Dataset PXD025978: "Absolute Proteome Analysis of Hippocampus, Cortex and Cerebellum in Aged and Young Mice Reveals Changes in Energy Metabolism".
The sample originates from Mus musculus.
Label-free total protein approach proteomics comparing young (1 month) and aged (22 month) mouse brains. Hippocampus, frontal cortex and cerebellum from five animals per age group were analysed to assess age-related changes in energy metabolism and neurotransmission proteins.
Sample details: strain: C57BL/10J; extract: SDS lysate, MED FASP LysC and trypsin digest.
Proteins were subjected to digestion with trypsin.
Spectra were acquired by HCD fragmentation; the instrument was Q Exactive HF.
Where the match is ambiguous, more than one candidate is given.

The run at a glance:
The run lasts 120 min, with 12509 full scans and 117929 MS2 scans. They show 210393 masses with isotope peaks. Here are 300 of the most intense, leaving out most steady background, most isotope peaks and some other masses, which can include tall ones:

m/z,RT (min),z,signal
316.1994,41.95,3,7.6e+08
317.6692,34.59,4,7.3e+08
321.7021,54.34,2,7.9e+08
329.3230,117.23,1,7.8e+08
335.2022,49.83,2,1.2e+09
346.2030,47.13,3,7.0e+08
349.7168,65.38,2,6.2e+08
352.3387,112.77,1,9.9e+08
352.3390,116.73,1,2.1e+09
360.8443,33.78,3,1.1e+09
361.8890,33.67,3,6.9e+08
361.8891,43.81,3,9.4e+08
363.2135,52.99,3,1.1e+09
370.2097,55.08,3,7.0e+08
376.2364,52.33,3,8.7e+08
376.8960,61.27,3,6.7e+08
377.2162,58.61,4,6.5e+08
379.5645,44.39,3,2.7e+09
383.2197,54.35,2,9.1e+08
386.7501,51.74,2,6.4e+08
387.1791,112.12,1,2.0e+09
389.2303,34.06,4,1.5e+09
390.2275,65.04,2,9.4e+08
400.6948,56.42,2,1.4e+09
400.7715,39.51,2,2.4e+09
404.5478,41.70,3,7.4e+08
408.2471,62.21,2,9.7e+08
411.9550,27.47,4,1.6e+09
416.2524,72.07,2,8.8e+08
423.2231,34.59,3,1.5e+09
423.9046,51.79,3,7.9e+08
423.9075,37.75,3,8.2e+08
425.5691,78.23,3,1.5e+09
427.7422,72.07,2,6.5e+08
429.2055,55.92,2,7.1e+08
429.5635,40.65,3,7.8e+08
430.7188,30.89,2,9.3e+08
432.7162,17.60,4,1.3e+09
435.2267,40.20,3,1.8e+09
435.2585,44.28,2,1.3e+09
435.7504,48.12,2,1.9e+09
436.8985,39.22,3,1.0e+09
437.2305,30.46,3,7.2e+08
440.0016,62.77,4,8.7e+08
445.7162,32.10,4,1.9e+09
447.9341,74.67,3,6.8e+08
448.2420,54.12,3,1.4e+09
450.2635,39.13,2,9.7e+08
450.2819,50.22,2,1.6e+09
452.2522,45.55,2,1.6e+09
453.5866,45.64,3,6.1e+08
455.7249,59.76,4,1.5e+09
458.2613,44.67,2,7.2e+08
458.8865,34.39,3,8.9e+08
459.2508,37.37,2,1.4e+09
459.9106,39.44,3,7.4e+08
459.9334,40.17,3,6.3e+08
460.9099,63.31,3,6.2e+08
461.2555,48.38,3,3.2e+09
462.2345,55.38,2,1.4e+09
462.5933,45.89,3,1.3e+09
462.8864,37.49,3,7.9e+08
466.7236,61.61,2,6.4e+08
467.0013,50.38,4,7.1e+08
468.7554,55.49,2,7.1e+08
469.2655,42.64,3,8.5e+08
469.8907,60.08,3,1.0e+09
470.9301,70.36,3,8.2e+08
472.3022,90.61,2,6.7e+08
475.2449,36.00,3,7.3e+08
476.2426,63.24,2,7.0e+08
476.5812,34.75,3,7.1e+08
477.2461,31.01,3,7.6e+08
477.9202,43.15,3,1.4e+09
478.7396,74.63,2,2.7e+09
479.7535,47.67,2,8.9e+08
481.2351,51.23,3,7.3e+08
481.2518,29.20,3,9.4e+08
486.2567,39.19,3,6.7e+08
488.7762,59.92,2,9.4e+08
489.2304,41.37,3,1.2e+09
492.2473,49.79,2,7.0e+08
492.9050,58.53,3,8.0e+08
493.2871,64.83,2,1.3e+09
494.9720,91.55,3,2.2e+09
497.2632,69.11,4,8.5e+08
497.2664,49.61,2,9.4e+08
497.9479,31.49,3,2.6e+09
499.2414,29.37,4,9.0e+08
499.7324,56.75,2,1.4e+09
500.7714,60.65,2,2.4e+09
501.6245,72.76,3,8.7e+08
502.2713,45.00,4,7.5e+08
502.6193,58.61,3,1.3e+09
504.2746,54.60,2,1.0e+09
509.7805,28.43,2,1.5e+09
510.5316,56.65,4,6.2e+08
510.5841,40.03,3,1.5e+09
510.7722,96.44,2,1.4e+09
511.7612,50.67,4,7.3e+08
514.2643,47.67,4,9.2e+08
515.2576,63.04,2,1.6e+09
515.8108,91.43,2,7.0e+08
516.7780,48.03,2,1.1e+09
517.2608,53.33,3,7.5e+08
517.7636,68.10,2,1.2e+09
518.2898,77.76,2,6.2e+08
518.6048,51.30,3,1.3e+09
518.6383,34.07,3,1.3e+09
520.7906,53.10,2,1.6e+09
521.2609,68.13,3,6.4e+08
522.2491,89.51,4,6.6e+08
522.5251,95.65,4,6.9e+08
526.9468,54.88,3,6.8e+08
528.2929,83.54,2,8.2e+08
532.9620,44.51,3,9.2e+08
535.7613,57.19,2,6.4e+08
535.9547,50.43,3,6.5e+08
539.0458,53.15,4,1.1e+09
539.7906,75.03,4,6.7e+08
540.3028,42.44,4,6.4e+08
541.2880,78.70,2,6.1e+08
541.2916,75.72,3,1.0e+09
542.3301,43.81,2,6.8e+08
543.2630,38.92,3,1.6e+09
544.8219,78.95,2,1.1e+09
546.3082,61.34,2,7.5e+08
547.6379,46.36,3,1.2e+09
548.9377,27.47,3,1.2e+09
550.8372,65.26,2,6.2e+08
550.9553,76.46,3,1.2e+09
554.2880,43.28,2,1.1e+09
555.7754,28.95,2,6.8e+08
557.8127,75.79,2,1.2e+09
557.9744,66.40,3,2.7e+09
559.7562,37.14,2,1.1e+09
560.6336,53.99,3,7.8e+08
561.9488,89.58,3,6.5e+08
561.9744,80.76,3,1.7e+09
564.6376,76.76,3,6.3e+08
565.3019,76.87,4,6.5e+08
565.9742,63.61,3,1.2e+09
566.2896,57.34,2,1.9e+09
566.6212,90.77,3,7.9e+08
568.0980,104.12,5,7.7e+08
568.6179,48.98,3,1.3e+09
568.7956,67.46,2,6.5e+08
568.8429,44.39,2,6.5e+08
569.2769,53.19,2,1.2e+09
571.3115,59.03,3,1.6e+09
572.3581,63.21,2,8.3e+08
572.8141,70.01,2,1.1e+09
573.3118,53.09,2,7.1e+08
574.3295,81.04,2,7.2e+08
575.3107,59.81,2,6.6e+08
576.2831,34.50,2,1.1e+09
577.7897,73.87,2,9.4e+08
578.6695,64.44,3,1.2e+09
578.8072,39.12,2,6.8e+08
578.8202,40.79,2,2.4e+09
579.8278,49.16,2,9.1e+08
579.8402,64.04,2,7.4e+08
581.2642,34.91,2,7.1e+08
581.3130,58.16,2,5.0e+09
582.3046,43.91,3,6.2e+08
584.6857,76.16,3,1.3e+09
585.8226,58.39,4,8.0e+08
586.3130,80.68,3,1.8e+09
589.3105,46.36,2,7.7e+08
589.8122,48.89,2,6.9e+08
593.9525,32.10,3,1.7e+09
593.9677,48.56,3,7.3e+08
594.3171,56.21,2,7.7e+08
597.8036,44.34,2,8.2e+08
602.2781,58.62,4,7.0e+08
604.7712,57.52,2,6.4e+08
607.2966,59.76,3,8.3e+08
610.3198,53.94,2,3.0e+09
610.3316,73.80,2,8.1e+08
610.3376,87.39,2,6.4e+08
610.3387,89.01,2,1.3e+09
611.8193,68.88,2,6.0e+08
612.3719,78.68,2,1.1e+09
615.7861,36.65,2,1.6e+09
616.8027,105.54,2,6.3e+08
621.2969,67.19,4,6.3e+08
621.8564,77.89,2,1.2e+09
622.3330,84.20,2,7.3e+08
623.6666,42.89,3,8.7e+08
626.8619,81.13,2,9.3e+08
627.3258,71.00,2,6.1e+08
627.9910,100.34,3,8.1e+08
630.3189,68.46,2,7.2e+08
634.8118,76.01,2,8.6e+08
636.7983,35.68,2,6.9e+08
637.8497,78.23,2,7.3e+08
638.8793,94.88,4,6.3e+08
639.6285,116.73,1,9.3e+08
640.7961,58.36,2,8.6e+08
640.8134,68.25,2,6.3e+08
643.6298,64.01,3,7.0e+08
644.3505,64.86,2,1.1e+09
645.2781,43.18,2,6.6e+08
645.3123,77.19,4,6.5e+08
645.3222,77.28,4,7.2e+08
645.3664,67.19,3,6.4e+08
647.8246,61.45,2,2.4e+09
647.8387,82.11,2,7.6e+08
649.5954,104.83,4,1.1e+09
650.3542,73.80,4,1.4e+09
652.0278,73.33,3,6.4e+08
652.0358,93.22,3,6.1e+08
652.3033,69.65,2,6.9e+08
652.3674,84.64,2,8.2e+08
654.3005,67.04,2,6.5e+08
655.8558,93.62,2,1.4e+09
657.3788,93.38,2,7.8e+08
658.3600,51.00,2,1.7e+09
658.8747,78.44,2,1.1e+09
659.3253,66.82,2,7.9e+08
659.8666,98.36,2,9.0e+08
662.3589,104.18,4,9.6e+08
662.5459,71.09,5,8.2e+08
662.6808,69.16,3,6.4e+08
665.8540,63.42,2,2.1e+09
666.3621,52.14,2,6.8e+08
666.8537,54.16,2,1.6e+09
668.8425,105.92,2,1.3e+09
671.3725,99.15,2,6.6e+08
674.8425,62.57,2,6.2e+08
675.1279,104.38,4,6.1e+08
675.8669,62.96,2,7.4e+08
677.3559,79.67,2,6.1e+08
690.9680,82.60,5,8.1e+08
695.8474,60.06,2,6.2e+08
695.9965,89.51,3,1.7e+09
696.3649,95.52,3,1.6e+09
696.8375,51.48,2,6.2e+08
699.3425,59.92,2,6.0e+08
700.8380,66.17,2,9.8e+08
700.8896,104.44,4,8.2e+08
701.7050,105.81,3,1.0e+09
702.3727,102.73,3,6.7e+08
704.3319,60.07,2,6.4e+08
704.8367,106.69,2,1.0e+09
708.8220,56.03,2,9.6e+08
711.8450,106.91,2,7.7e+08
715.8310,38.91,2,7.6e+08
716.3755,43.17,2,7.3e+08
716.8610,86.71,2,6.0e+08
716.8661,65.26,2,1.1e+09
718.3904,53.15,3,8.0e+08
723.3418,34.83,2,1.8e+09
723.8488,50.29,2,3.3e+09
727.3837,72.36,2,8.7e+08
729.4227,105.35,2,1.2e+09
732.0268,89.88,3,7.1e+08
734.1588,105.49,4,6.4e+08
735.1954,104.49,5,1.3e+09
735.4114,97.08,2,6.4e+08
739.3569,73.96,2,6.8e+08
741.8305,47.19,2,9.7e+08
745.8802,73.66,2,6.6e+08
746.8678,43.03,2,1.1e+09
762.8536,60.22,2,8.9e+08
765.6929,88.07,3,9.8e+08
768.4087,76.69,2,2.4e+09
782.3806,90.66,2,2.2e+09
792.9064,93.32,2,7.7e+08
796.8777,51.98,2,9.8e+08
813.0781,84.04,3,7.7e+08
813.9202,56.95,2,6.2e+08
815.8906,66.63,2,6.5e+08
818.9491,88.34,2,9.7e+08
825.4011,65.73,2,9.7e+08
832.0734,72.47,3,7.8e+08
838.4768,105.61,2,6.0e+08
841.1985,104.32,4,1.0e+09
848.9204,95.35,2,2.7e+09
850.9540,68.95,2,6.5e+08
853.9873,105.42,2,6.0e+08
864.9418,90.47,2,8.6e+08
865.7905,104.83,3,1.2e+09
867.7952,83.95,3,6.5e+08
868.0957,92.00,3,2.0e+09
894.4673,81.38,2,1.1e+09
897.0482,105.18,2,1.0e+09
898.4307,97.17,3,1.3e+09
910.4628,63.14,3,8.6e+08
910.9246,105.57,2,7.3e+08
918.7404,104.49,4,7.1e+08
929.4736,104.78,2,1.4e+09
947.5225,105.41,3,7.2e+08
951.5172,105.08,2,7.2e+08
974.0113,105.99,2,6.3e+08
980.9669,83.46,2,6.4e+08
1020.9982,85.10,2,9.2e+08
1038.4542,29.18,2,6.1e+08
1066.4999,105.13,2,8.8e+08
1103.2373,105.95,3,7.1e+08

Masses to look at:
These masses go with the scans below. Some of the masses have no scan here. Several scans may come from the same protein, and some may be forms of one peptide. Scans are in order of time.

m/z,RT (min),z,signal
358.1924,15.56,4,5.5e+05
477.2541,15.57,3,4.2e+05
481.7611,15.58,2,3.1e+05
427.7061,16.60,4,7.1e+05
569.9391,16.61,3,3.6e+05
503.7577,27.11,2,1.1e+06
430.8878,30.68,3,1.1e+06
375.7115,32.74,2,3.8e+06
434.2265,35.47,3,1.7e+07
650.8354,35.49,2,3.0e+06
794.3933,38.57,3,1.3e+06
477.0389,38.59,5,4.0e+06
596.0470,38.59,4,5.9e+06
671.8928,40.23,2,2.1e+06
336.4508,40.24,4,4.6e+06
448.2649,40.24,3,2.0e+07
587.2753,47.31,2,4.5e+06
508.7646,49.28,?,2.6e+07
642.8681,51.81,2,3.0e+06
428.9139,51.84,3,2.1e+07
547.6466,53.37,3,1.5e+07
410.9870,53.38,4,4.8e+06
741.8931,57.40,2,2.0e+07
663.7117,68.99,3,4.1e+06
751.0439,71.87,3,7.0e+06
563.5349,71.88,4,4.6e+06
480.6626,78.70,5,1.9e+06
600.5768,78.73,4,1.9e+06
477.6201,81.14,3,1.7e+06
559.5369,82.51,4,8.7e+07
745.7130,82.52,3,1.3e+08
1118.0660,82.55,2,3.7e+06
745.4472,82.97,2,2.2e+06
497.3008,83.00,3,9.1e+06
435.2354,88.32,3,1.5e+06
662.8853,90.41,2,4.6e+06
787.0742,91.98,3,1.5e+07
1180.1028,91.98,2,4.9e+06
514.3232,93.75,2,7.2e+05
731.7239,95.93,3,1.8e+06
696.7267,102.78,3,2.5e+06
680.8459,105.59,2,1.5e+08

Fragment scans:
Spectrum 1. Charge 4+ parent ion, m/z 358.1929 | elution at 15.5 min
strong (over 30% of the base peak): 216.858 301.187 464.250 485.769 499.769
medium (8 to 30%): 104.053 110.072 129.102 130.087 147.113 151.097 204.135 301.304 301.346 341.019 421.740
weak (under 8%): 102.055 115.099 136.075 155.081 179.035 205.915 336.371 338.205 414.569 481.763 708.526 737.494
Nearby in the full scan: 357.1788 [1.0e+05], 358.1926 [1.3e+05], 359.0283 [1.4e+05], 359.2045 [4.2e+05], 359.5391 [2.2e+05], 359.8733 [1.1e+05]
Assignments: y1+ +K = 147.113 | y2+ +G = 204.135 | y3+ +P = 301.187 | y3++ = 151.097 | b8++ = 464.250 | b9++ +A = 499.769 | y1-H2O+ = 129.102 | y1-NH3+ = 130.087 | internal-PG = 155.081 | immonium M = 104.053 | immonium H = 110.072 | immonium Y = 136.075
Peptide candidates:
#1 GHRRTYVGAMPGK	fairly high, 90%
From: Lon protease homolog, mitochondrial (Lonp1, Q8CGK3)

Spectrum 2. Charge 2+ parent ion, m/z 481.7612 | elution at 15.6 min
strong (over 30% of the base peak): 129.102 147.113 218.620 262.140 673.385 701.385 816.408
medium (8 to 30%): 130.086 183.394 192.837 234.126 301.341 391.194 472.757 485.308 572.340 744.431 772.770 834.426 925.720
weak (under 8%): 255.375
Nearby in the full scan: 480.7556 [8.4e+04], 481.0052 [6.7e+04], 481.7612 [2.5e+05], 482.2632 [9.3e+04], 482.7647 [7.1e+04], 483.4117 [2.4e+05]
Assignments: y1+ +K = 147.113 | y2+ +D = 262.140 | y7+ = 834.426 | b4+ = 485.308 | b5+ +S = 572.340 | b6+ +E = 701.385 | b7+ +D = 816.408 | y1-H2O+ = 129.102 | y1-NH3+ = 130.086 | a6+ = 673.385 | precursor-H2O++ = 472.757
Peptide candidates:
#1 KEKVSEDK	high, 99%
From: Arf-GAP with Rho-GAP domain, ANK repeat and PH domain-containing protein 2 (Arap2, Q8BZ05)

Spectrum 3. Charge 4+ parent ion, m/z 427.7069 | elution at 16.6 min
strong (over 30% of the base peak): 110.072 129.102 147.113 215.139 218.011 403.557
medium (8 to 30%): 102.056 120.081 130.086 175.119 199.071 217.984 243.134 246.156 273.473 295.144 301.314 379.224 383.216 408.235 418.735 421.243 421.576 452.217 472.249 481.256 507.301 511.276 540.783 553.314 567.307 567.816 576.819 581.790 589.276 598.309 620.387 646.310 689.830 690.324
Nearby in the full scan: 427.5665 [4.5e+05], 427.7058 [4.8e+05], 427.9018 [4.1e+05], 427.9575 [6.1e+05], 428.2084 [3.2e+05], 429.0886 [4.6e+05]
Assignments: y1+ +R = 175.119 | y2+ +A = 246.156 | y3+ +H = 383.216 | y4+ +Q = 511.276 | y5+ +S = 598.309 | y10++ = 581.790 | y11++ +E = 646.310 | y12++ +S = 689.830 | b2+ +LE = 243.134 | a2+ = 215.139 | immonium E = 102.056 | immonium H = 110.072 | immonium F = 120.081
Peptide candidates:
#1 LESSESRSSFSQHAR	high, 99%
From: Prelamin-A/C (Lmna, P48678)

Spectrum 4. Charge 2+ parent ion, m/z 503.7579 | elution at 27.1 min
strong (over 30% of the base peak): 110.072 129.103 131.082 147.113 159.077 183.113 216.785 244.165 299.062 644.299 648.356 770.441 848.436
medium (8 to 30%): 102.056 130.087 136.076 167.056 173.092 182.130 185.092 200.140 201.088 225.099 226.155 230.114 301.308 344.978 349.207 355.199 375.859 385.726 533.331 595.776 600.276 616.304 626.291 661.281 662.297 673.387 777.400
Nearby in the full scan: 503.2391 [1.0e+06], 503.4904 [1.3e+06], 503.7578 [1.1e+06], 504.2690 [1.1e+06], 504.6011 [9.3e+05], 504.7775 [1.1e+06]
Assignments: y1+ +K = 147.113 | y3+ +TT = 349.207 | y5+ +AL = 533.331 | y6+ +D = 648.356 | y7+ +E = 777.400 | y8+ +A = 848.436 | b2+ +SA = 159.077 | b3+ +A = 230.114 | y1-H2O+ = 129.103 | y1-NH3+ = 130.087 | a2+ = 131.082 | immonium E = 102.056
Peptide candidates:
#1 SAAEDALTTK	high, 99%
From: Ketimine reductase mu-crystallin (Crym, O54983)

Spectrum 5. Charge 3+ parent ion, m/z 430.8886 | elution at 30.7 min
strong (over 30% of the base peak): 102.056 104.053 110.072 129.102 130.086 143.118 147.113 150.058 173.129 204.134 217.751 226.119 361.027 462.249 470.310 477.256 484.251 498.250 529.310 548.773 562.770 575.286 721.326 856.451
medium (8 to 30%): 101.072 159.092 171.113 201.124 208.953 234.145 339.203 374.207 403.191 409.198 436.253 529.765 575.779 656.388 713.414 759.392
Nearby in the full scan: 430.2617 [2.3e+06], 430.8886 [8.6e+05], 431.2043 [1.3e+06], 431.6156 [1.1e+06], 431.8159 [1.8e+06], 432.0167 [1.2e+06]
Assignments: y1+ +K = 147.113 | y6+ = 721.326 | b2+ +AV = 171.113 | y1-H2O+ = 129.102 | y1-NH3+ = 130.086 | a2+ = 143.118 | immonium Q = 101.072 | immonium M = 104.053
Peptide candidates:
#1 AVASLQGDMDRK	medium, 75%
#2 YGGQPVPNFPSK	very low, 5%
#3 anything else	very low, 20%
From: Zinc finger MYND domain-containing protein 11 (Zmynd11, Q8R5C8), if the peptide is right

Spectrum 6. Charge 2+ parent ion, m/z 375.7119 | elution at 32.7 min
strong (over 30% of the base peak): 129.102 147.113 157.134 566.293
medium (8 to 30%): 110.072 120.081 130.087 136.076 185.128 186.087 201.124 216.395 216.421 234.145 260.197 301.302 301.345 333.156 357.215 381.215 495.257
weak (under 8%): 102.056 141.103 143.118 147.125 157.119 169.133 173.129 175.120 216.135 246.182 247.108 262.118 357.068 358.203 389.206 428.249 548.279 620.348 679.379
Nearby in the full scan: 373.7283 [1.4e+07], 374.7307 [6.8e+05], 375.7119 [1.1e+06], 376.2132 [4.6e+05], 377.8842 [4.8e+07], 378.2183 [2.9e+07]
Assignments: y1+ +K = 147.113 | y2+ +S = 234.145 | y3+ +F = 381.215 | y4+ +N = 495.257 | y5+ +A = 566.293 | y6+ +L = 679.379 | b2+ +AL = 185.128 | y1-H2O+ = 129.102 | y1-NH3+ = 130.087 | y2-H2O+ = 216.135 | y5-H2O+ = 548.279 | a2+ = 157.134 | internal-AN = 186.087 | internal-NF = 262.118 | internal-ANF = 333.156 | immonium F = 120.081
Peptide candidates:
#1 ALANFSK	high, 99%
From: Ketimine reductase mu-crystallin (Crym, O54983)

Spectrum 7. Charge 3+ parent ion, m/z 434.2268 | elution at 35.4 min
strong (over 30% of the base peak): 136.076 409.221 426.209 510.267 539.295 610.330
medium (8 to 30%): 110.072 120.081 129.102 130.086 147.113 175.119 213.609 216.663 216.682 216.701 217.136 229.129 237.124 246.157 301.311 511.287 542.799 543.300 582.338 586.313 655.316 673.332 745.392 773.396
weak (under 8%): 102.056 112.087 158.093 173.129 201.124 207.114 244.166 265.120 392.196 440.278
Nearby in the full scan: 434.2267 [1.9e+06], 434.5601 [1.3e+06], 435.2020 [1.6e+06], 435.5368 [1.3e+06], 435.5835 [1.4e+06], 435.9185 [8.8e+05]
Assignments: y1+ +R = 175.119 | y2+ +A = 246.157 | y3+ +Y = 409.221 | y4+ +T = 510.267 | y5+ +Y = 673.332 | y9++ = 542.799 | y10++ +S = 586.313 | y1-NH3+ = 158.093 | y2-NH3+ = 229.129 | y3-NH3+ = 392.196 | y5-H2O+ = 655.316 | b4-H2O+ = 426.209 | b4-H2O++ = 213.609 | b5-H2O+ = 539.295 | b6-H2O+ = 610.330 | b7-H2O+ = 773.396 | a1+ = 102.056 | internal-YT-CO = 237.124 | internal-YT = 265.120 | immonium R-NH3 = 112.087 | immonium Y = 136.076 | y9++ M+1 = 543.300
Peptide candidates:
#1 ESARIAYTYAR	high, 99%
From: Lon protease homolog, mitochondrial (Lonp1, Q8CGK3)

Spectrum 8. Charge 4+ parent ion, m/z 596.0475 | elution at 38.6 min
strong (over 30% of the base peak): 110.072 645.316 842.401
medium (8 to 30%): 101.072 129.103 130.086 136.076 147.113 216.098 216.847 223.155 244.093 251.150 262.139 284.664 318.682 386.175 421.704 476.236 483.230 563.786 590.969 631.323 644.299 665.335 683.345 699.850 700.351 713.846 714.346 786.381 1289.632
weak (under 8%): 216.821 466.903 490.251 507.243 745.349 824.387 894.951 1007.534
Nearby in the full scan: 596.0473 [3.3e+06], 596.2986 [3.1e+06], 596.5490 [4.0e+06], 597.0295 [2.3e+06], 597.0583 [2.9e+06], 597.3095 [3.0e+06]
Assignments: y1+ +K = 147.113 | y5+ = 507.243 | y6+ +H = 644.299 | y7+ +T = 745.349 | y8+ +P = 842.401 | y8++ = 421.704 | b2+ +HI = 251.150 | b8++ = 490.251 | b9++ +F = 563.786 | b10+ +Y = 1289.632 | b10++ = 645.316 | b11++ +H = 713.846 | b11+++ = 476.236 | y1-H2O+ = 129.103 | y1-NH3+ = 130.086 | y8-H2O+ = 824.387 | a2+ = 223.155 | internal-NT = 216.098 | immonium H = 110.072 | immonium Y = 136.076 | b11++ M+1 = 714.346
Peptide candidates:
#1 HIVERNTEFYHIPTHSDASK	high, 99%
From: PDZ and LIM domain protein 5 (Pdlim5, Q8CI51)

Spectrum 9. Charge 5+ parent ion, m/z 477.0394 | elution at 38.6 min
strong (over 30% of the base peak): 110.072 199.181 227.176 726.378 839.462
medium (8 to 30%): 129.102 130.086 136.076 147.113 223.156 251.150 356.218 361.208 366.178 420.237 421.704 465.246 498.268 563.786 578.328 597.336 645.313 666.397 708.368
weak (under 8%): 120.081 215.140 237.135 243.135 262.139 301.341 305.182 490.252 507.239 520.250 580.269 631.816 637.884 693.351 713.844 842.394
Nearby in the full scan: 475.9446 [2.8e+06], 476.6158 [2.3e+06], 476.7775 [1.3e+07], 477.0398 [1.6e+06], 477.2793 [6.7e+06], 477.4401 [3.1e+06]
Same neutral mass as scan 8, in a different charge state and at about the same time. Shared peaks include that scan's b8++, b9++, b10++, b11++, y1+, y5+, y8+ and y8++.
Assignments: y1+ +K = 147.113 | y3+ +AS = 305.182 | y5+ +SD = 507.239 | y8+ +PTH = 842.394 | y8++ = 421.704 | b2+ +HI = 251.150 | b8++ = 490.252 | b9++ +F = 563.786 | b10++ +Y = 645.313 | b11++ +H = 713.844 | y1-H2O+ = 129.102 | y1-NH3+ = 130.086 | a2+ = 223.156 | immonium H = 110.072 | immonium F = 120.081 | immonium Y = 136.076
Peptide candidates:
#1 HIVERNTEFYHIPTHSDASK	fairly high, 90%
From: PDZ and LIM domain protein 5 (Pdlim5, Q8CI51)
Probable co-eluting peptide: ILEVHVDK/2 at m/z 476.78, with b2+ = 227.176 | y2+ = 262.139 | b3+ = 356.218 | y3+ = 361.208 | y4+ = 498.268 | y5+ = 597.336 | y6+ = 726.378 | y7+ = 839.462

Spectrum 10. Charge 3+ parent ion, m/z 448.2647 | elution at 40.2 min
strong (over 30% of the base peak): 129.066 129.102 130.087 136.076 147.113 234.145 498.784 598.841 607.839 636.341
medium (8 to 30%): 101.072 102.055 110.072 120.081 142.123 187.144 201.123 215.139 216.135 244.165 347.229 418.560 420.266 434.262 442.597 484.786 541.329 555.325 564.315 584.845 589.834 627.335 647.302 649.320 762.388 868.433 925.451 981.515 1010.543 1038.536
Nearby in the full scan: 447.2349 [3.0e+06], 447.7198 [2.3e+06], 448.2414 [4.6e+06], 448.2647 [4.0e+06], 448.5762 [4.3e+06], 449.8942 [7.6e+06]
Assignments: y1+ +K = 147.113 | y2+ +S = 234.145 | y3+ +L = 347.229 | b7++ = 434.262 | b8++ +E = 498.784 | b9++ +L = 555.325 | b10++ +S = 598.841 | y1-H2O+ = 129.102 | y1-NH3+ = 130.087 | y2-H2O+ = 216.135 | b10-H2O++ = 589.834 | a1+ = 102.055 | internal-LS = 201.123 | immonium Q = 101.072
Peptide candidates:
#1 ERARLQLELSK	fairly high, 90%
From: Prelamin-A/C (Lmna, P48678)

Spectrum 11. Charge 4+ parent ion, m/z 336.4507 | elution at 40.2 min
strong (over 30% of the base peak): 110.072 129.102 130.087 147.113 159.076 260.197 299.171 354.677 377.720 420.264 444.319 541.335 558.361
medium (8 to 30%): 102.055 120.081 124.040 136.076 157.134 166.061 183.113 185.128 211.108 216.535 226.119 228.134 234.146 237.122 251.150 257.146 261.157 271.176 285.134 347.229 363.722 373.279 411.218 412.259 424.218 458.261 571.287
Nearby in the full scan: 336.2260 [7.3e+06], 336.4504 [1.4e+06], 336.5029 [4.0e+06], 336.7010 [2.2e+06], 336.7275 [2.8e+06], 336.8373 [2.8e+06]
Same neutral mass as scan 10, in a different charge state and at about the same time. Recurring here: that scan's y1+, y2+ and y3+.
Assignments: y1+ +K = 147.113 | y2+ +S = 234.146 | y3+ +L = 347.229 | b4++ = 257.146 | b6++ +LQ = 377.720 | y1-H2O+ = 129.102 | y1-NH3+ = 130.087 | y4-H2O+ = 458.261 | a1+ = 102.055
Peptide candidates:
#1 ERARLQLELSK	high, 99%
From: Prelamin-A/C (Lmna, P48678)

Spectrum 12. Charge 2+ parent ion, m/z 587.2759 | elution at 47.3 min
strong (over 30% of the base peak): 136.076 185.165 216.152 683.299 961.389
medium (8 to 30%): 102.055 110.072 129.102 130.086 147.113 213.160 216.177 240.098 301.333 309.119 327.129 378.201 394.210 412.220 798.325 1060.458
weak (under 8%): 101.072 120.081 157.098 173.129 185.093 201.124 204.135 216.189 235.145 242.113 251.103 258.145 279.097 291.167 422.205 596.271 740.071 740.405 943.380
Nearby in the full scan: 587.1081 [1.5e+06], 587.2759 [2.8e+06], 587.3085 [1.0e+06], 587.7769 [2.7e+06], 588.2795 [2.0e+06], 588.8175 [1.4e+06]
Assignments: y1+ +K = 147.113 | y2+ +G = 204.135 | y3+ +S = 291.167 | y4+ +S = 378.201 | y5+ +W(+31.99) = 596.271 | y6+ +S = 683.299 | y7+ +D = 798.325 | y8+ +Y = 961.389 | y9+ +V = 1060.458 | b2+ +LV = 213.160 | y1-H2O+ = 129.102 | y1-NH3+ = 130.086 | y8-H2O+ = 943.380 | a2+ = 185.165 | internal-YD-CO = 251.103 | internal-YD = 279.097 | immonium Y = 136.076
Peptide candidates:
#1 LVYDSW(+31.99)SSGK	fairly high, 90%
From: Ketimine reductase mu-crystallin (Crym, O54983)

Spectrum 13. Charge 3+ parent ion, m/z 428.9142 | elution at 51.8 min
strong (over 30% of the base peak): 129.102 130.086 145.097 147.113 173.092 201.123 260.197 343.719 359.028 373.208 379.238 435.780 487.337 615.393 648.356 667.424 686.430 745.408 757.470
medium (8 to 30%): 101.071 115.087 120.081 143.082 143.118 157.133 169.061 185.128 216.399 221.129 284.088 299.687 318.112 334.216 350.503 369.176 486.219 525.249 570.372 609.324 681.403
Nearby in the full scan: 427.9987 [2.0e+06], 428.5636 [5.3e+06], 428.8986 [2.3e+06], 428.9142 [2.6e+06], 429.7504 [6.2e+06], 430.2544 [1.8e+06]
Assignments: y1+ +K = 147.113 | y2+ +L = 260.197 | y4+ +AR = 487.337 | y5+ +Q = 615.393 | y6+ +A = 686.430 | y6++ = 343.719 | y7+ +A = 757.470 | y7++ = 379.238 | y8++ +L = 435.780 | y1-H2O+ = 129.102 | y1-NH3+ = 130.086 | y5-NH3++ = 299.687 | b2-H2O+ = 169.061 | b3-H2O+ = 284.088 | immonium Q = 101.071
Peptide candidates:
#1 EGDLLAAQARLK	high, 99%
From: Prelamin-A/C (Lmna, P48678)

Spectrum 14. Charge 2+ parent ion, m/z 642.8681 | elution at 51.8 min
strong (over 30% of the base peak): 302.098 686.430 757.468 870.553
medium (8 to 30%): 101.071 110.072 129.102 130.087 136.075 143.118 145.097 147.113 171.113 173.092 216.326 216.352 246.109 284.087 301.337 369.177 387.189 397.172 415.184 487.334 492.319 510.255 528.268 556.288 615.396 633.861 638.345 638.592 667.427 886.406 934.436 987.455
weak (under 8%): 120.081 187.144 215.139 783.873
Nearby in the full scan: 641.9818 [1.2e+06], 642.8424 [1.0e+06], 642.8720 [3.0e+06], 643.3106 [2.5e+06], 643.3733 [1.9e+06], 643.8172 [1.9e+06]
The same neutral mass as scan 13, in a different charge state and at about the same time. Shared peaks include that scan's y1+, y4+, y5+, y6+ and y7+.
Assignments: y1+ +K = 147.113 | y4+ +ARL = 487.334 | y5+ +Q = 615.396 | y6+ +A = 686.430 | y7+ +A = 757.468 | y8+ +L = 870.553 | y9++ +L = 492.319 | b3+ +EGD = 302.098 | b4+ +L = 415.184 | b5+ +L = 528.268 | y1-H2O+ = 129.102 | y1-NH3+ = 130.087 | b3-H2O+ = 284.087 | b4-H2O+ = 397.172 | b5-H2O+ = 510.255 | a4+ = 387.189 | precursor-H2O++ = 633.861 | immonium Q = 101.071
Peptide candidates:
#1 EGDLLAAQARLK	high, 99%
From: Prelamin-A/C (Lmna, P48678)

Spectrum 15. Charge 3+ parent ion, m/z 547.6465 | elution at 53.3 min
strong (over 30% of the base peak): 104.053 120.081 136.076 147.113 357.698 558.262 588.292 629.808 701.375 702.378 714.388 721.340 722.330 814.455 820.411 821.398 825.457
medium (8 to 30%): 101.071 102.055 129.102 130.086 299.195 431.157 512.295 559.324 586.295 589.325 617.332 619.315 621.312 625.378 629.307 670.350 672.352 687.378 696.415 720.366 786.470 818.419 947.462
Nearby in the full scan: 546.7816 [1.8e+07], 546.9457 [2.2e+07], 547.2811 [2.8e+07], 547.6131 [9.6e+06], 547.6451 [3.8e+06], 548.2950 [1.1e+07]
Assignments: y1+ +K = 147.113 | y5+ = 617.332 | y6+ +P = 714.388 | y6++ = 357.698 | b6+ = 588.292 | b7+ +I = 701.375 | b8+ +I = 814.455 | y1-H2O+ = 129.102 | y1-NH3+ = 130.086 | immonium E = 102.055
Peptide candidates:
#1 RAGVTCIILPAENRK	fairly high, 90%
From: Lon protease homolog, mitochondrial (Lonp1, Q8CGK3)

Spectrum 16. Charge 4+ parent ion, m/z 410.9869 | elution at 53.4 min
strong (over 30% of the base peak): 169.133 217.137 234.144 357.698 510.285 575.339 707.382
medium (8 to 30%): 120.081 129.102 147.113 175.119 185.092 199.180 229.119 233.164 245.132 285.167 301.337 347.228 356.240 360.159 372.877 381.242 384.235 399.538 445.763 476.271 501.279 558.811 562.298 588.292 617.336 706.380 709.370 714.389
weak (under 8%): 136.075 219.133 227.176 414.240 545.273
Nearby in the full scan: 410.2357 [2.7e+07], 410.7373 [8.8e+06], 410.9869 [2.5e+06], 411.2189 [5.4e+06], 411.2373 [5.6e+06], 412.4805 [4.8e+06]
The same neutral mass as scan 15, in a different charge state and at about the same time. Recurring here: scan 15's b6+, y1+, y5+, y6+ and y6++.
Assignments: y1+ +K = 147.113 | y5+ = 617.336 | y6+ +P = 714.389 | y6++ = 357.698 | y7++ +L = 414.240 | b3+ +RAG = 285.167 | b4+ +V = 384.235 | b6+ +TC = 588.292 | y1-H2O+ = 129.102 | a4+ = 356.240
Peptide candidates:
#1 RAGVTCIILPAENRK	high, 99%
From: Lon protease homolog, mitochondrial (Lonp1, Q8CGK3)

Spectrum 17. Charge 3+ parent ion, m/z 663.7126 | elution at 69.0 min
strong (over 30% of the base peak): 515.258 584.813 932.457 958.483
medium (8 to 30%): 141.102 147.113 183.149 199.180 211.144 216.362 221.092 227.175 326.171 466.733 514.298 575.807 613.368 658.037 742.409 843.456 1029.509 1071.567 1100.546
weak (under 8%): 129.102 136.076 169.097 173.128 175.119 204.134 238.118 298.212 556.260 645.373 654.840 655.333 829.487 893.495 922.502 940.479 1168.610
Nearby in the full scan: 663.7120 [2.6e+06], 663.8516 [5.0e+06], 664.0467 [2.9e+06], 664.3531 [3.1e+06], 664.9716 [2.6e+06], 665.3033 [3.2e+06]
Assignments: y1+ +K = 147.113 | y2+ +G = 204.134 | b5+ = 645.373 | b7+ +IA = 829.487 | b16++ = 893.495 | y1-H2O+ = 129.102 | precursor-NH3+++ = 658.037
Peptide candidates:
#1 RVLEFIAVSQLRGSTQGK	low, 60%
#2 anything else	low, 40%
From: Lon protease homolog, mitochondrial (Lonp1, Q8CGK3), if the peptide is right
Probable co-eluting peptide: GTPLDTEVPLER/2 at m/z 663.85, with y1+ = 175.119 | y4+ = 514.298 | y5+ = 613.368 | y6+ = 742.409 | y7+ = 843.456 | y8+ = 958.483 | y9+ = 1071.567

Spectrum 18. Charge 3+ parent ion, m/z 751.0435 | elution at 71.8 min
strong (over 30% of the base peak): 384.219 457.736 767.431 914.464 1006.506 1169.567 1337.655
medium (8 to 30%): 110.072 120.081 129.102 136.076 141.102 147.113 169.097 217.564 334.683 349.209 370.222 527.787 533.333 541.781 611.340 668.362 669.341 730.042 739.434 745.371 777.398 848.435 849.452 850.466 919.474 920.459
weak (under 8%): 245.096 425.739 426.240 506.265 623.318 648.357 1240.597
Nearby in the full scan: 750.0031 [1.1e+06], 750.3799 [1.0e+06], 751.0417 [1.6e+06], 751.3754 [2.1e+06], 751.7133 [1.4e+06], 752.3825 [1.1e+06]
Relative to scan 4, this peptide measures about 1244.61 Da heavier. The peaks in common include scan 4's y1+, y3+, y5+, y6+, y7+ and y8+.
Assignments: y1+ +K = 147.113 | y3+ +TT = 349.209 | y5+ +AL = 533.333 | y6+ +D = 648.357 | y7+ +E = 777.398 | y8+ +A = 848.435 | y9+ +A = 919.474 | y10+ +S = 1006.506 | y11+ +Y = 1169.567 | y12+ +A = 1240.597 | y13+ +P = 1337.655 | b5+ = 611.340 | b6+ +G = 668.362 | b6++ = 334.683 | b7+ +V = 767.431 | b7++ = 384.219 | b8+ +M(+15.99) = 914.464 | b8++ = 457.736 | b9++ +P = 506.265 | b10++ +A = 541.781 | b11++ +Y = 623.318 | y1-H2O+ = 129.102 | b8-CH4SO+ = 850.466 | a7+ = 739.434 | precursor-NH3+++ = 745.371 | internal-PA-CO = 141.102 | internal-PA = 169.097 | internal-M(+15.99)P = 245.096 | immonium H = 110.072 | immonium F = 120.081 | immonium Y = 136.076
Peptide candidates:
#1 HRGFLGVM(+15.99)PAYSAAEDALTTK	high, 99%
From: Ketimine reductase mu-crystallin (Crym, O54983)

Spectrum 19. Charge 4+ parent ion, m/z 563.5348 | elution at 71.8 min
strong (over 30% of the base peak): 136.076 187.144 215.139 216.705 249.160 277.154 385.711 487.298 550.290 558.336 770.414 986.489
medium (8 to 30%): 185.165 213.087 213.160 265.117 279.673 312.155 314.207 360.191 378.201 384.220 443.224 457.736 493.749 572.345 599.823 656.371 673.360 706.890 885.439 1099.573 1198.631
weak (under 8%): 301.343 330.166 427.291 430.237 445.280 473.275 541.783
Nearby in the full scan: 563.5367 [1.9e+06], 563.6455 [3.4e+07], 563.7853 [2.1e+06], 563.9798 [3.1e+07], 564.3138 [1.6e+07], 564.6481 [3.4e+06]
Same neutral mass as scan 18, at another charge and at about the same time. Shared peaks include that scan's b7++, b8++ and b10++.
Assignments: b7++ = 384.220 | b8++ +M(+15.99) = 457.736 | b10++ +PA = 541.783 | immonium Y = 136.076
Peptide candidates:
#1 HRGFLGVM(+15.99)PAYSAAEDALTTK	low, 60%
#2 anything else	low, 40%
From: Ketimine reductase mu-crystallin (Crym, O54983), if the peptide is right

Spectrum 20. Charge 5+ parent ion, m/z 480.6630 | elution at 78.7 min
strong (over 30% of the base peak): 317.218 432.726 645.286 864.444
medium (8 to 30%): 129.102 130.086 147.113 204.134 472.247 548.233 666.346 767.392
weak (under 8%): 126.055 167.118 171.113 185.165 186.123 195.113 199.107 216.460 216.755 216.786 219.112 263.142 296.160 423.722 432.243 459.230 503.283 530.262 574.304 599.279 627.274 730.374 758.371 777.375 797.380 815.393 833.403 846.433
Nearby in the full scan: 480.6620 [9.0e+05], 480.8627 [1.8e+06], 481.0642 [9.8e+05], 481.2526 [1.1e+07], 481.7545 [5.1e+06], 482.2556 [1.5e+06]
Assignments: y1+ +K = 147.113 | y9++ = 574.304 | y1-H2O+ = 129.102 | y1-NH3+ = 130.086 | a2+ = 185.165
Peptide candidates:
#1 VLLRPQTSEEVSQILRHCYK	low, 60%
#2 anything else	low, 40%
From: D-2-hydroxyglutarate dehydrogenase, mitochondrial (D2hgdh, Q8CIM3), if the peptide is right

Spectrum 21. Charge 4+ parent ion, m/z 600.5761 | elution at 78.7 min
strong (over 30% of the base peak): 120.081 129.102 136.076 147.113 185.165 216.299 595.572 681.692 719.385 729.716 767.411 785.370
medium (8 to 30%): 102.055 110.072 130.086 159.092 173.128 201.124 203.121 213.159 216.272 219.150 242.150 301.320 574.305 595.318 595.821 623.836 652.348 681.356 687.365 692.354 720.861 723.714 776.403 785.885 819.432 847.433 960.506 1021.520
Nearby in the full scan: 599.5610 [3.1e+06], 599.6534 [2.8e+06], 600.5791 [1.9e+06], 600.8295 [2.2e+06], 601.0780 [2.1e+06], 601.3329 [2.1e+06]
Assignments: y1+ +K = 147.113 | y6+ = 819.432 | y9++ +SQI = 574.305 | y10++ +V = 623.836 | y18+++ = 729.716 | y19+++ +L = 767.411 | b2+ +VL = 213.159 | y1-H2O+ = 129.102 | y1-NH3+ = 130.086 | a2+ = 185.165 | immonium E = 102.055 | immonium H = 110.072 | immonium Y = 136.076
Peptide candidates:
#1 VLLRPQTSEEVSQILRHCYK	fairly high, 90%
From: D-2-hydroxyglutarate dehydrogenase, mitochondrial (D2hgdh, Q8CIM3)

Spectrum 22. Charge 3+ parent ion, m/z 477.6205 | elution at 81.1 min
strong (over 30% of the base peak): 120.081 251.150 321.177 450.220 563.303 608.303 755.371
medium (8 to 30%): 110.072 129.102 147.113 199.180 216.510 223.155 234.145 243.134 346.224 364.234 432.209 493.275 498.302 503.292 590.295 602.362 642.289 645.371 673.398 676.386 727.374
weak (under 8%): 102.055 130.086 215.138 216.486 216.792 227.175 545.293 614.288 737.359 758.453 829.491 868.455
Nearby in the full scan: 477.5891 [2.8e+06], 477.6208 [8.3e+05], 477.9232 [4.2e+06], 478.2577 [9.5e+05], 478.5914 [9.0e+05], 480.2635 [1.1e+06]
Assignments: y4+ = 503.292 | y5+ +V = 602.362 | y6+ +A = 673.398 | b4+ = 498.302 | b5+ +F = 645.371 | b6+ +I = 758.453 | b7+ +A = 829.491 | immonium E = 102.055
Peptide candidates:
#1 RVLEFIAVSQLR	fairly high, 90%
From: Lon protease homolog, mitochondrial (Lonp1, Q8CGK3)

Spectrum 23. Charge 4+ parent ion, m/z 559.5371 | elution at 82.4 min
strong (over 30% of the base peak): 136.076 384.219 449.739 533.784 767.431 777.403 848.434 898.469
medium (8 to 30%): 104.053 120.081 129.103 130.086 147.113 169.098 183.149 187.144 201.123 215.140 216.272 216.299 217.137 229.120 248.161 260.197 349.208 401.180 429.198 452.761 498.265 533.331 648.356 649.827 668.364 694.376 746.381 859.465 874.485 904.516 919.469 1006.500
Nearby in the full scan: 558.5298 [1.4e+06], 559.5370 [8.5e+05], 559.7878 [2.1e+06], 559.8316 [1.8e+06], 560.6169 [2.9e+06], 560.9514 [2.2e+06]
Relative to scan 18, the neutral mass is about 15.99 Da lighter. Recurring here: that scan's y1+, y3+, y5+, y6+, y7+, y8+, y9+ and y10+. Shifted by that mass, divided by the ion's charge: scan 18's b8+ to 898.469, b8++ to 449.739, b10++ to 533.784.
Assignments: y1+ +K = 147.113 | y2+ +T = 248.161 | y3+ +T = 349.208 | y5+ +AL = 533.331 | y6+ +D = 648.356 | y7+ +E = 777.403 | y8+ +A = 848.434 | y9+ +A = 919.469 | y10+ +S = 1006.500 | b6+ = 668.364 | b7+ +V = 767.431 | b7++ = 384.219 | b8+ +M = 898.469 | b8++ = 449.739 | b10++ +PA = 533.784 | y1-H2O+ = 129.103 | y1-NH3+ = 130.086 | b12-H2O++ = 649.827 | internal-PA = 169.098 | internal-LT-CO = 187.144 | internal-LT = 215.140 | internal-EDAL = 429.198 | immonium M = 104.053 | immonium F = 120.081 | immonium Y = 136.076
Peptide candidates:
#1 HRGFLGVMPAYSAAEDALTTK	high, 99%
From: Ketimine reductase mu-crystallin (Crym, O54983)

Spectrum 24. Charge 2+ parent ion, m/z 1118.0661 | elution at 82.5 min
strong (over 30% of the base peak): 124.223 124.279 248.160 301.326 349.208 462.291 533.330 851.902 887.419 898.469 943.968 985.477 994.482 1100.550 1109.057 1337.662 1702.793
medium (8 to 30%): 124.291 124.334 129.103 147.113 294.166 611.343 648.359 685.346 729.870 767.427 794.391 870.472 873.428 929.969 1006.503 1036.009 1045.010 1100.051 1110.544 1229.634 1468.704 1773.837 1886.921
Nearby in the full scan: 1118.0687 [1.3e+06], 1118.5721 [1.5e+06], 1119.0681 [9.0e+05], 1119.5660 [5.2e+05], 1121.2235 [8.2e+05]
The same neutral mass as scan 23, at another charge and at about the same time. The peaks in common include scan 23's b7+, b8+, y1+, y2+, y3+, y5+, y6+ and y10+.
Assignments: y1+ +K = 147.113 | y2+ +T = 248.160 | y3+ +T = 349.208 | y4+ +L = 462.291 | y5+ +A = 533.330 | y6+ +D = 648.359 | y10+ = 1006.503 | y13+ +PAY = 1337.662 | y14+ +M = 1468.704 | b2+ +HR = 294.166 | b5+ +GFL = 611.343 | b7+ +GV = 767.427 | b8+ +M = 898.469 | b11+ +PAY = 1229.634 | b14++ +SAA = 729.870 | b15++ +E = 794.391 | b16+ +D = 1702.793 | b16++ = 851.902 | b17+ +A = 1773.837 | b17++ = 887.419 | b18+ +L = 1886.921 | b18++ = 943.968 | b19++ +T = 994.482 | b20++ +T = 1045.010 | y1-H2O+ = 129.103 | b13-H2O++ = 685.346 | b19-H2O++ = 985.477 | b20-H2O++ = 1036.009 | a8+ = 870.472 | precursor-H2O++ = 1109.057
Peptide candidates:
#1 HRGFLGVMPAYSAAEDALTTK	high, 99%
From: Ketimine reductase mu-crystallin (Crym, O54983)

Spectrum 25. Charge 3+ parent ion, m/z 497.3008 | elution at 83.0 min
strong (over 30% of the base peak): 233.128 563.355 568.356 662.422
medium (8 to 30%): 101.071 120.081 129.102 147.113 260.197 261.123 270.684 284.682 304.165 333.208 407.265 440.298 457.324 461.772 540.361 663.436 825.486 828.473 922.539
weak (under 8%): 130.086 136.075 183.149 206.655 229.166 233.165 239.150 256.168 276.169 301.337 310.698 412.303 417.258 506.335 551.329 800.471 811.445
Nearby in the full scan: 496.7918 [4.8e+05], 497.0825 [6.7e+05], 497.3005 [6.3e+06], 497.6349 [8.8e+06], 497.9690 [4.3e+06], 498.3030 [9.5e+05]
Assignments: y1+ +K = 147.113 | y2+ +L = 260.197 | y3+ +F = 407.265 | y4+ +V = 506.335 | y5+ +G = 563.355 | y6+ +V = 662.422 | y7+ +Y = 825.486 | y8+ +P = 922.539 | y8++ = 461.772 | b4+ = 440.298 | b5+ +Q = 568.356 | b5++ = 284.682 | b6++ +P = 333.208 | b7+ +Y = 828.473 | y1-H2O+ = 129.102 | y1-NH3+ = 130.086 | b2-NH3+ = 239.150 | b2-NH3++ = 120.081 | b5-NH3+ = 551.329 | b5-NH3++ = 276.169 | b7-NH3+ = 811.445 | a4+ = 412.303 | a5+ = 540.361 | internal-PY-CO = 233.128 | internal-PY = 261.123 | internal-GVF = 304.165 | immonium Q = 101.071 | immonium Y = 136.075
Peptide candidates:
#1 VRLAQPYVGVFLK	high, 99%
From: Lon protease homolog, mitochondrial (Lonp1, Q8CGK3)

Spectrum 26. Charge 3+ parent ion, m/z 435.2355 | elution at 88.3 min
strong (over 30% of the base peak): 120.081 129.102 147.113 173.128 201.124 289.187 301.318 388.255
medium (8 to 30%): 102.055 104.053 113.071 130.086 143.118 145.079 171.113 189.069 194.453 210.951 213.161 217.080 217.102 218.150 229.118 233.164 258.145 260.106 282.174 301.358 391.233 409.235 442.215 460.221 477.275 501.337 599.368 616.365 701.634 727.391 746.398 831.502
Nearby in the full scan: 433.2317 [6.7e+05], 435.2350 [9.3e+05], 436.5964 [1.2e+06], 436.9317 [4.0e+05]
Assignments: y1+ +K = 147.113 | y2+ +A = 218.150 | y3+ +A = 289.187 | y4+ +V = 388.255 | y5+ +L = 501.337 | y6+ +D = 616.365 | b2+ +SL = 201.124 | b3+ +G = 258.145 | b5+ +MA = 460.221 | y1-H2O+ = 129.102 | y1-NH3+ = 130.086 | y7-H2O+ = 727.391 | b5-H2O+ = 442.215 | a2+ = 173.128 | internal-LG-CO = 143.118 | internal-LG = 171.113 | internal-GM = 189.069 | internal-LV = 213.161 | internal-VE = 229.118 | internal-GMA = 260.106 | immonium E = 102.055 | immonium M = 104.053
Peptide candidates:
#1 SLGMAVEDLVAAK	high, 99%
From: Ketimine reductase mu-crystallin (Crym, O54983)

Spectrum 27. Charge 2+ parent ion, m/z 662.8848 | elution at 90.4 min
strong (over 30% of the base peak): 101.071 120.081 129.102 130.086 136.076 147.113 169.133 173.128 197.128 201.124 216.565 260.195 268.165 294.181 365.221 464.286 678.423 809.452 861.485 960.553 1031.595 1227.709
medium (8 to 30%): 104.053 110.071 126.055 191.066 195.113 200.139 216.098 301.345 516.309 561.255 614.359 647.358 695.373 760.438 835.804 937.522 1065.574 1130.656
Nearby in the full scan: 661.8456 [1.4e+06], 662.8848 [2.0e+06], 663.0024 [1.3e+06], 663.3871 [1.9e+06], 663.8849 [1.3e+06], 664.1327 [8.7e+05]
Assignments: y1+ +K = 147.113 | y2+ +L = 260.195 | y4+ +QQ = 516.309 | y5+ +M = 647.358 | y6+ +L = 760.438 | y7+ +T = 861.485 | y8+ +V = 960.553 | y9+ +A = 1031.595 | y10+ +V = 1130.656 | y11+ +P = 1227.709 | y11++ = 614.359 | b2+ +PP = 195.113 | b3+ +V = 294.181 | b4+ +A = 365.221 | b5+ +V = 464.286 | b7+ +TL = 678.423 | b8+ +M = 809.452 | b9+ +Q = 937.522 | b10+ +Q = 1065.574 | y1-H2O+ = 129.102 | y1-NH3+ = 130.086 | internal-PV-CO = 169.133 | internal-VT-CO = 173.128 | internal-PV = 197.128 | internal-VT = 201.124 | internal-PVA = 268.165 | immonium Q = 101.071 | immonium M = 104.053
Peptide candidates:
#1 PPVAVTLMQQLK	high, 99%
From: D-2-hydroxyglutarate dehydrogenase, mitochondrial (D2hgdh, Q8CIM3)

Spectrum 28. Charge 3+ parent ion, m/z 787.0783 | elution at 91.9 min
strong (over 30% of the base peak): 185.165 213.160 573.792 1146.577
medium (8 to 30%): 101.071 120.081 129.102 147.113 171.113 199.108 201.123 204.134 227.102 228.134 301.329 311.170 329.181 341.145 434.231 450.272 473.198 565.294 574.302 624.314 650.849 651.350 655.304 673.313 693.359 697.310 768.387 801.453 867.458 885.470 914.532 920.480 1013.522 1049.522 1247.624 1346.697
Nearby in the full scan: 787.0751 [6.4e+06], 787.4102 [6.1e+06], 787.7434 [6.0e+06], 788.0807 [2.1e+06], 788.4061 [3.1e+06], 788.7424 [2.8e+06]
Assignments: y1+ +K = 147.113 | y2+ +G = 204.134 | y4+ +FV = 450.272 | y5+ +D = 565.294 | y6+ +Q = 693.359 | y8+ +NL = 920.480 | y9+ +E = 1049.522 | y10+ +P = 1146.577 | y10++ = 573.792 | y11+ +T = 1247.624 | y11++ = 624.314 | y12+ +V = 1346.697 | b2+ +IV = 213.160 | b9+ = 885.470 | b10+ +Q = 1013.522 | y1-H2O+ = 129.102 | b8-H2O+ = 768.387 | b9-H2O+ = 867.458 | a2+ = 185.165 | internal-TP-CO = 171.113 | internal-TP = 199.108 | internal-TV = 201.123 | internal-PE = 227.102 | internal-VQ = 228.134 | internal-QTV-H2O = 311.170 | internal-QTV = 329.181 | internal-PEN = 341.145 | internal-PENLQD = 697.310 | immonium Q = 101.071 | immonium F = 120.081
Peptide candidates:
#1 IVSGEAQTVQVTPENLQDFVGK	high, 99%
From: Lon protease homolog, mitochondrial (Lonp1, Q8CGK3)

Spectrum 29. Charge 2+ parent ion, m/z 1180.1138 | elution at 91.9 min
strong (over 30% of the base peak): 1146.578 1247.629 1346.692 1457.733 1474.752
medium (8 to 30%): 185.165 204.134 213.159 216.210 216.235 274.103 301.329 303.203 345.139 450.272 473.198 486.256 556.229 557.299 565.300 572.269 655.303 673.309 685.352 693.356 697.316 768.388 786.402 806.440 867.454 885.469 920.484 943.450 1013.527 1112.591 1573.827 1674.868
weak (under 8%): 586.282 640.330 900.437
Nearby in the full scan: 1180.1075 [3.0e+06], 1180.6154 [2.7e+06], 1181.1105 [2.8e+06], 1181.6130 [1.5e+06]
The same neutral mass as scan 28, at another charge and at about the same time. Shared peaks include scan 28's y2+, y4+, y5+, y6+, y8+, y10+, y11+ and y12+.
Assignments: y2+ +GK = 204.134 | y3+ +V = 303.203 | y4+ +F = 450.272 | y5+ +D = 565.300 | y6+ +Q = 693.356 | y7+ +L = 806.440 | y8+ +N = 920.484 | y10+ +PE = 1146.578 | y11+ +T = 1247.629 | y12+ +V = 1346.692 | y13+ +Q = 1474.752 | y14+ +V = 1573.827 | y15+ +T = 1674.868 | b2+ +IV = 213.159 | b5+ +SGE = 486.256 | b6+ +A = 557.299 | b7+ +Q = 685.352 | b8+ +T = 786.402 | b9+ +V = 885.469 | b10+ +Q = 1013.527 | b11+ +V = 1112.591 | y13-NH3+ = 1457.733 | b8-H2O+ = 768.388 | b9-H2O+ = 867.454 | a2+ = 185.165 | internal-SGE = 274.103 | internal-SGEA = 345.139 | internal-PENLQD = 697.316
Peptide candidates:
#1 IVSGEAQTVQVTPENLQDFVGK	high, 99%
From: Lon protease homolog, mitochondrial (Lonp1, Q8CGK3)

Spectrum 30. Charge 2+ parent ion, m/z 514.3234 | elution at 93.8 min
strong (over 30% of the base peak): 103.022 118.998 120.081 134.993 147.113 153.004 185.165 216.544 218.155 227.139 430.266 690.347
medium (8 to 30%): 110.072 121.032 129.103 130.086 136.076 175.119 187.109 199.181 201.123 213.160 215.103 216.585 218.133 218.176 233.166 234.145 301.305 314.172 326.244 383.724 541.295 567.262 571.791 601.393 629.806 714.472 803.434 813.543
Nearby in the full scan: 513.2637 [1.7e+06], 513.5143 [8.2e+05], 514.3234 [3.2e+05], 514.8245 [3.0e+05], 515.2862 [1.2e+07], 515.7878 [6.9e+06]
Assignments: y1+ +K = 147.113 | y5+ = 601.393 | y6+ +L = 714.472 | y7+ +V = 813.543 | b2+ +VD = 215.103 | b3+ +V = 314.172 | y1-H2O+ = 129.103 | y1-NH3+ = 130.086 | a2+ = 187.109
Peptide candidates:
#1 VDVLLLVEK	high, 99%
From: Arf-GAP with Rho-GAP domain, ANK repeat and PH domain-containing protein 2 (Arap2, Q8BZ05)

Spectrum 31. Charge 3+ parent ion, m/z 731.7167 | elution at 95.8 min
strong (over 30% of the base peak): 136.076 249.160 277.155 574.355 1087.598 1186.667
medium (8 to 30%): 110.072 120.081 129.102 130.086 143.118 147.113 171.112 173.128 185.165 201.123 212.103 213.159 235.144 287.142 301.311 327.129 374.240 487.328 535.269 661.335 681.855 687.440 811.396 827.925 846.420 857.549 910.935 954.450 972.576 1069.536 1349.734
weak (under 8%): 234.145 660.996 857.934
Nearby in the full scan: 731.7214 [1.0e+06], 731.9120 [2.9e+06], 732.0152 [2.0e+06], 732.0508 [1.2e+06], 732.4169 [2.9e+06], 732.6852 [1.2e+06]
Assignments: y1+ +K = 147.113 | y9+ = 1069.536 | y9++ = 535.269 | y14++ = 827.925 | y17+++ +PND = 660.996 | b2+ +VL = 213.159 | y1-H2O+ = 129.102 | y1-NH3+ = 130.086 | a2+ = 185.165 | immonium H = 110.072 | immonium F = 120.081 | y17+++ M+1 = 661.335
Peptide candidates:
#1 VLPNDPVFLEPHEELTLCK	low, 60%
#2 anything else	low, 40%
From: Cyclin-H (Ccnh, Q61458), if the peptide is right

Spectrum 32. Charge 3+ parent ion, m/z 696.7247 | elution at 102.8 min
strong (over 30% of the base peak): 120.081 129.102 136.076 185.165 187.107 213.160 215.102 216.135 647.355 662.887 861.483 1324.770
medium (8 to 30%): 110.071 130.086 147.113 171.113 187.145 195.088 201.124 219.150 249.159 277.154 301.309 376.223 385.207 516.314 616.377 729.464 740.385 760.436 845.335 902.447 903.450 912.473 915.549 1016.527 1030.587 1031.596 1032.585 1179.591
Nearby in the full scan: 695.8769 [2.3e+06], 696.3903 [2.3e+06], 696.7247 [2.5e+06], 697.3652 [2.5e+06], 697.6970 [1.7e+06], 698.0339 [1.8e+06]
Assignments: y1+ +K = 147.113 | y4+ +QQL = 516.314 | y5+ +M = 647.355 | y6+ +L = 760.436 | y7+ +T = 861.483 | y9+ +AV = 1031.596 | y12+ +PPV = 1324.770 | y12++ = 662.887 | b2+ +DV = 215.102 | b4+ +LG = 385.207 | y1-H2O+ = 129.102 | y1-NH3+ = 130.086 | a2+ = 187.107 | internal-LG = 171.113 | internal-VL-CO = 185.165 | internal-VT = 201.124 | internal-VL = 213.160 | internal-SK = 216.135 | immonium Y = 136.076
Peptide candidates:
#1 DVLGYSKPPVAVTLMQQLK selected as M+1	high, 99%
From: D-2-hydroxyglutarate dehydrogenase, mitochondrial (D2hgdh, Q8CIM3)

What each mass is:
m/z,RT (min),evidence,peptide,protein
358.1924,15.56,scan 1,GHRRTYVGAMPGK,Lonp1
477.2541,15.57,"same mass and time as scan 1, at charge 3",GHRRTYVGAMPGK,Lonp1
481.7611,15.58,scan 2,KEKVSEDK,Arap2
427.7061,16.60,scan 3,LESSESRSSFSQHAR,Lmna
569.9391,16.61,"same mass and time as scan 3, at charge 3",LESSESRSSFSQHAR,Lmna
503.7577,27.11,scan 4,SAAEDALTTK,Crym
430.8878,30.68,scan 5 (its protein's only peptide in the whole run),AVASLQGDMDRK (uncertain),"Zmynd11, if the peptide is right (rests on one peptide)"
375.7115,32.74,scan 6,ALANFSK,Crym
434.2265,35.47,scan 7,ESARIAYTYAR,Lonp1
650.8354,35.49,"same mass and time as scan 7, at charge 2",ESARIAYTYAR,Lonp1
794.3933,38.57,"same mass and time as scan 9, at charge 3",HIVERNTEFYHIPTHSDASK,Pdlim5
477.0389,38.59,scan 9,HIVERNTEFYHIPTHSDASK,Pdlim5
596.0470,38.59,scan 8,HIVERNTEFYHIPTHSDASK,Pdlim5
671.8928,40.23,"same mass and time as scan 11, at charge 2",ERARLQLELSK,Lmna
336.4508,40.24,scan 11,ERARLQLELSK,Lmna
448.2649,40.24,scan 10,ERARLQLELSK,Lmna
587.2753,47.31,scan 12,LVYDSW(+31.99)SSGK,Crym
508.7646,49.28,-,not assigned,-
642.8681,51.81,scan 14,EGDLLAAQARLK,Lmna
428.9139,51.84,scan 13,EGDLLAAQARLK,Lmna
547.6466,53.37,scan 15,RAGVTCIILPAENRK,Lonp1
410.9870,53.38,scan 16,RAGVTCIILPAENRK,Lonp1
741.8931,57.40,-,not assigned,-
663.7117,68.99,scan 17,RVLEFIAVSQLRGSTQGK (uncertain),"Lonp1, if the peptide is right"
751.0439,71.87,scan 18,HRGFLGVM(+15.99)PAYSAAEDALTTK,Crym
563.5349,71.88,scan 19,HRGFLGVM(+15.99)PAYSAAEDALTTK (uncertain),"Crym, if the peptide is right"
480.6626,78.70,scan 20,VLLRPQTSEEVSQILRHCYK (uncertain),"D2hgdh, if the peptide is right"
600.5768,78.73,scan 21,VLLRPQTSEEVSQILRHCYK,D2hgdh
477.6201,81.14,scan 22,RVLEFIAVSQLR,Lonp1
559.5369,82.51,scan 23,HRGFLGVMPAYSAAEDALTTK,Crym
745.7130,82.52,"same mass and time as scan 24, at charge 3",HRGFLGVMPAYSAAEDALTTK,Crym
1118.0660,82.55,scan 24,HRGFLGVMPAYSAAEDALTTK,Crym
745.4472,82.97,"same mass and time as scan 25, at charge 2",VRLAQPYVGVFLK,Lonp1
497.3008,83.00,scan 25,VRLAQPYVGVFLK,Lonp1
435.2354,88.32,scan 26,SLGMAVEDLVAAK,Crym
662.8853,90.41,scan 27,PPVAVTLMQQLK,D2hgdh
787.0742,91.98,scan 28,IVSGEAQTVQVTPENLQDFVGK,Lonp1
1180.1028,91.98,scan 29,IVSGEAQTVQVTPENLQDFVGK,Lonp1
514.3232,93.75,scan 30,VDVLLLVEK,Arap2
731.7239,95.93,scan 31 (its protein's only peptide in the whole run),VLPNDPVFLEPHEELTLCK (uncertain),"Ccnh, if the peptide is right (rests on one peptide)"
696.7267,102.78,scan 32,DVLGYSKPPVAVTLMQQLK selected as M+1,D2hgdh
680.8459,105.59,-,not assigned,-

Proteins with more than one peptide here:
- Scans 1, 7, 15, 16, 22, 25, 28 and 29: 6 peptides of Lon protease homolog, mitochondrial (Lonp1, Q8CGK3). These scans cover residues 145-157, 489-500, 549-561, 716-737, 801-811 and 893-907 of its 949 residues. Scan 17 may belong here too.
- Scans 2 and 30: 2 peptides of Arf-GAP with Rho-GAP domain, ANK repeat and PH domain-containing protein 2 (Arap2, Q8BZ05). These scans cover residues 382-389 and 1076-1084 of its 1703 residues.
- Scans 3, 10, 11, 13 and 14: 3 peptides of Prelamin-A/C (Lmna, P48678). These scans cover residues 98-108, 124-135 and 421-435 of its 665 residues.
- Scans 4, 6, 12, 18, 23, 24 and 26: 5 peptides of Ketimine reductase mu-crystallin (Crym, O54983). These scans cover residues 30-36, 55-75 and 291-313 of its 313 residues. Scan 19 may belong here too.
- Scans 21, 27 and 32: 3 peptides of D-2-hydroxyglutarate dehydrogenase, mitochondrial (D2hgdh, Q8CIM3). These scans cover residues 116-135 and 498-516 of its 535 residues. Scan 20 may belong here too.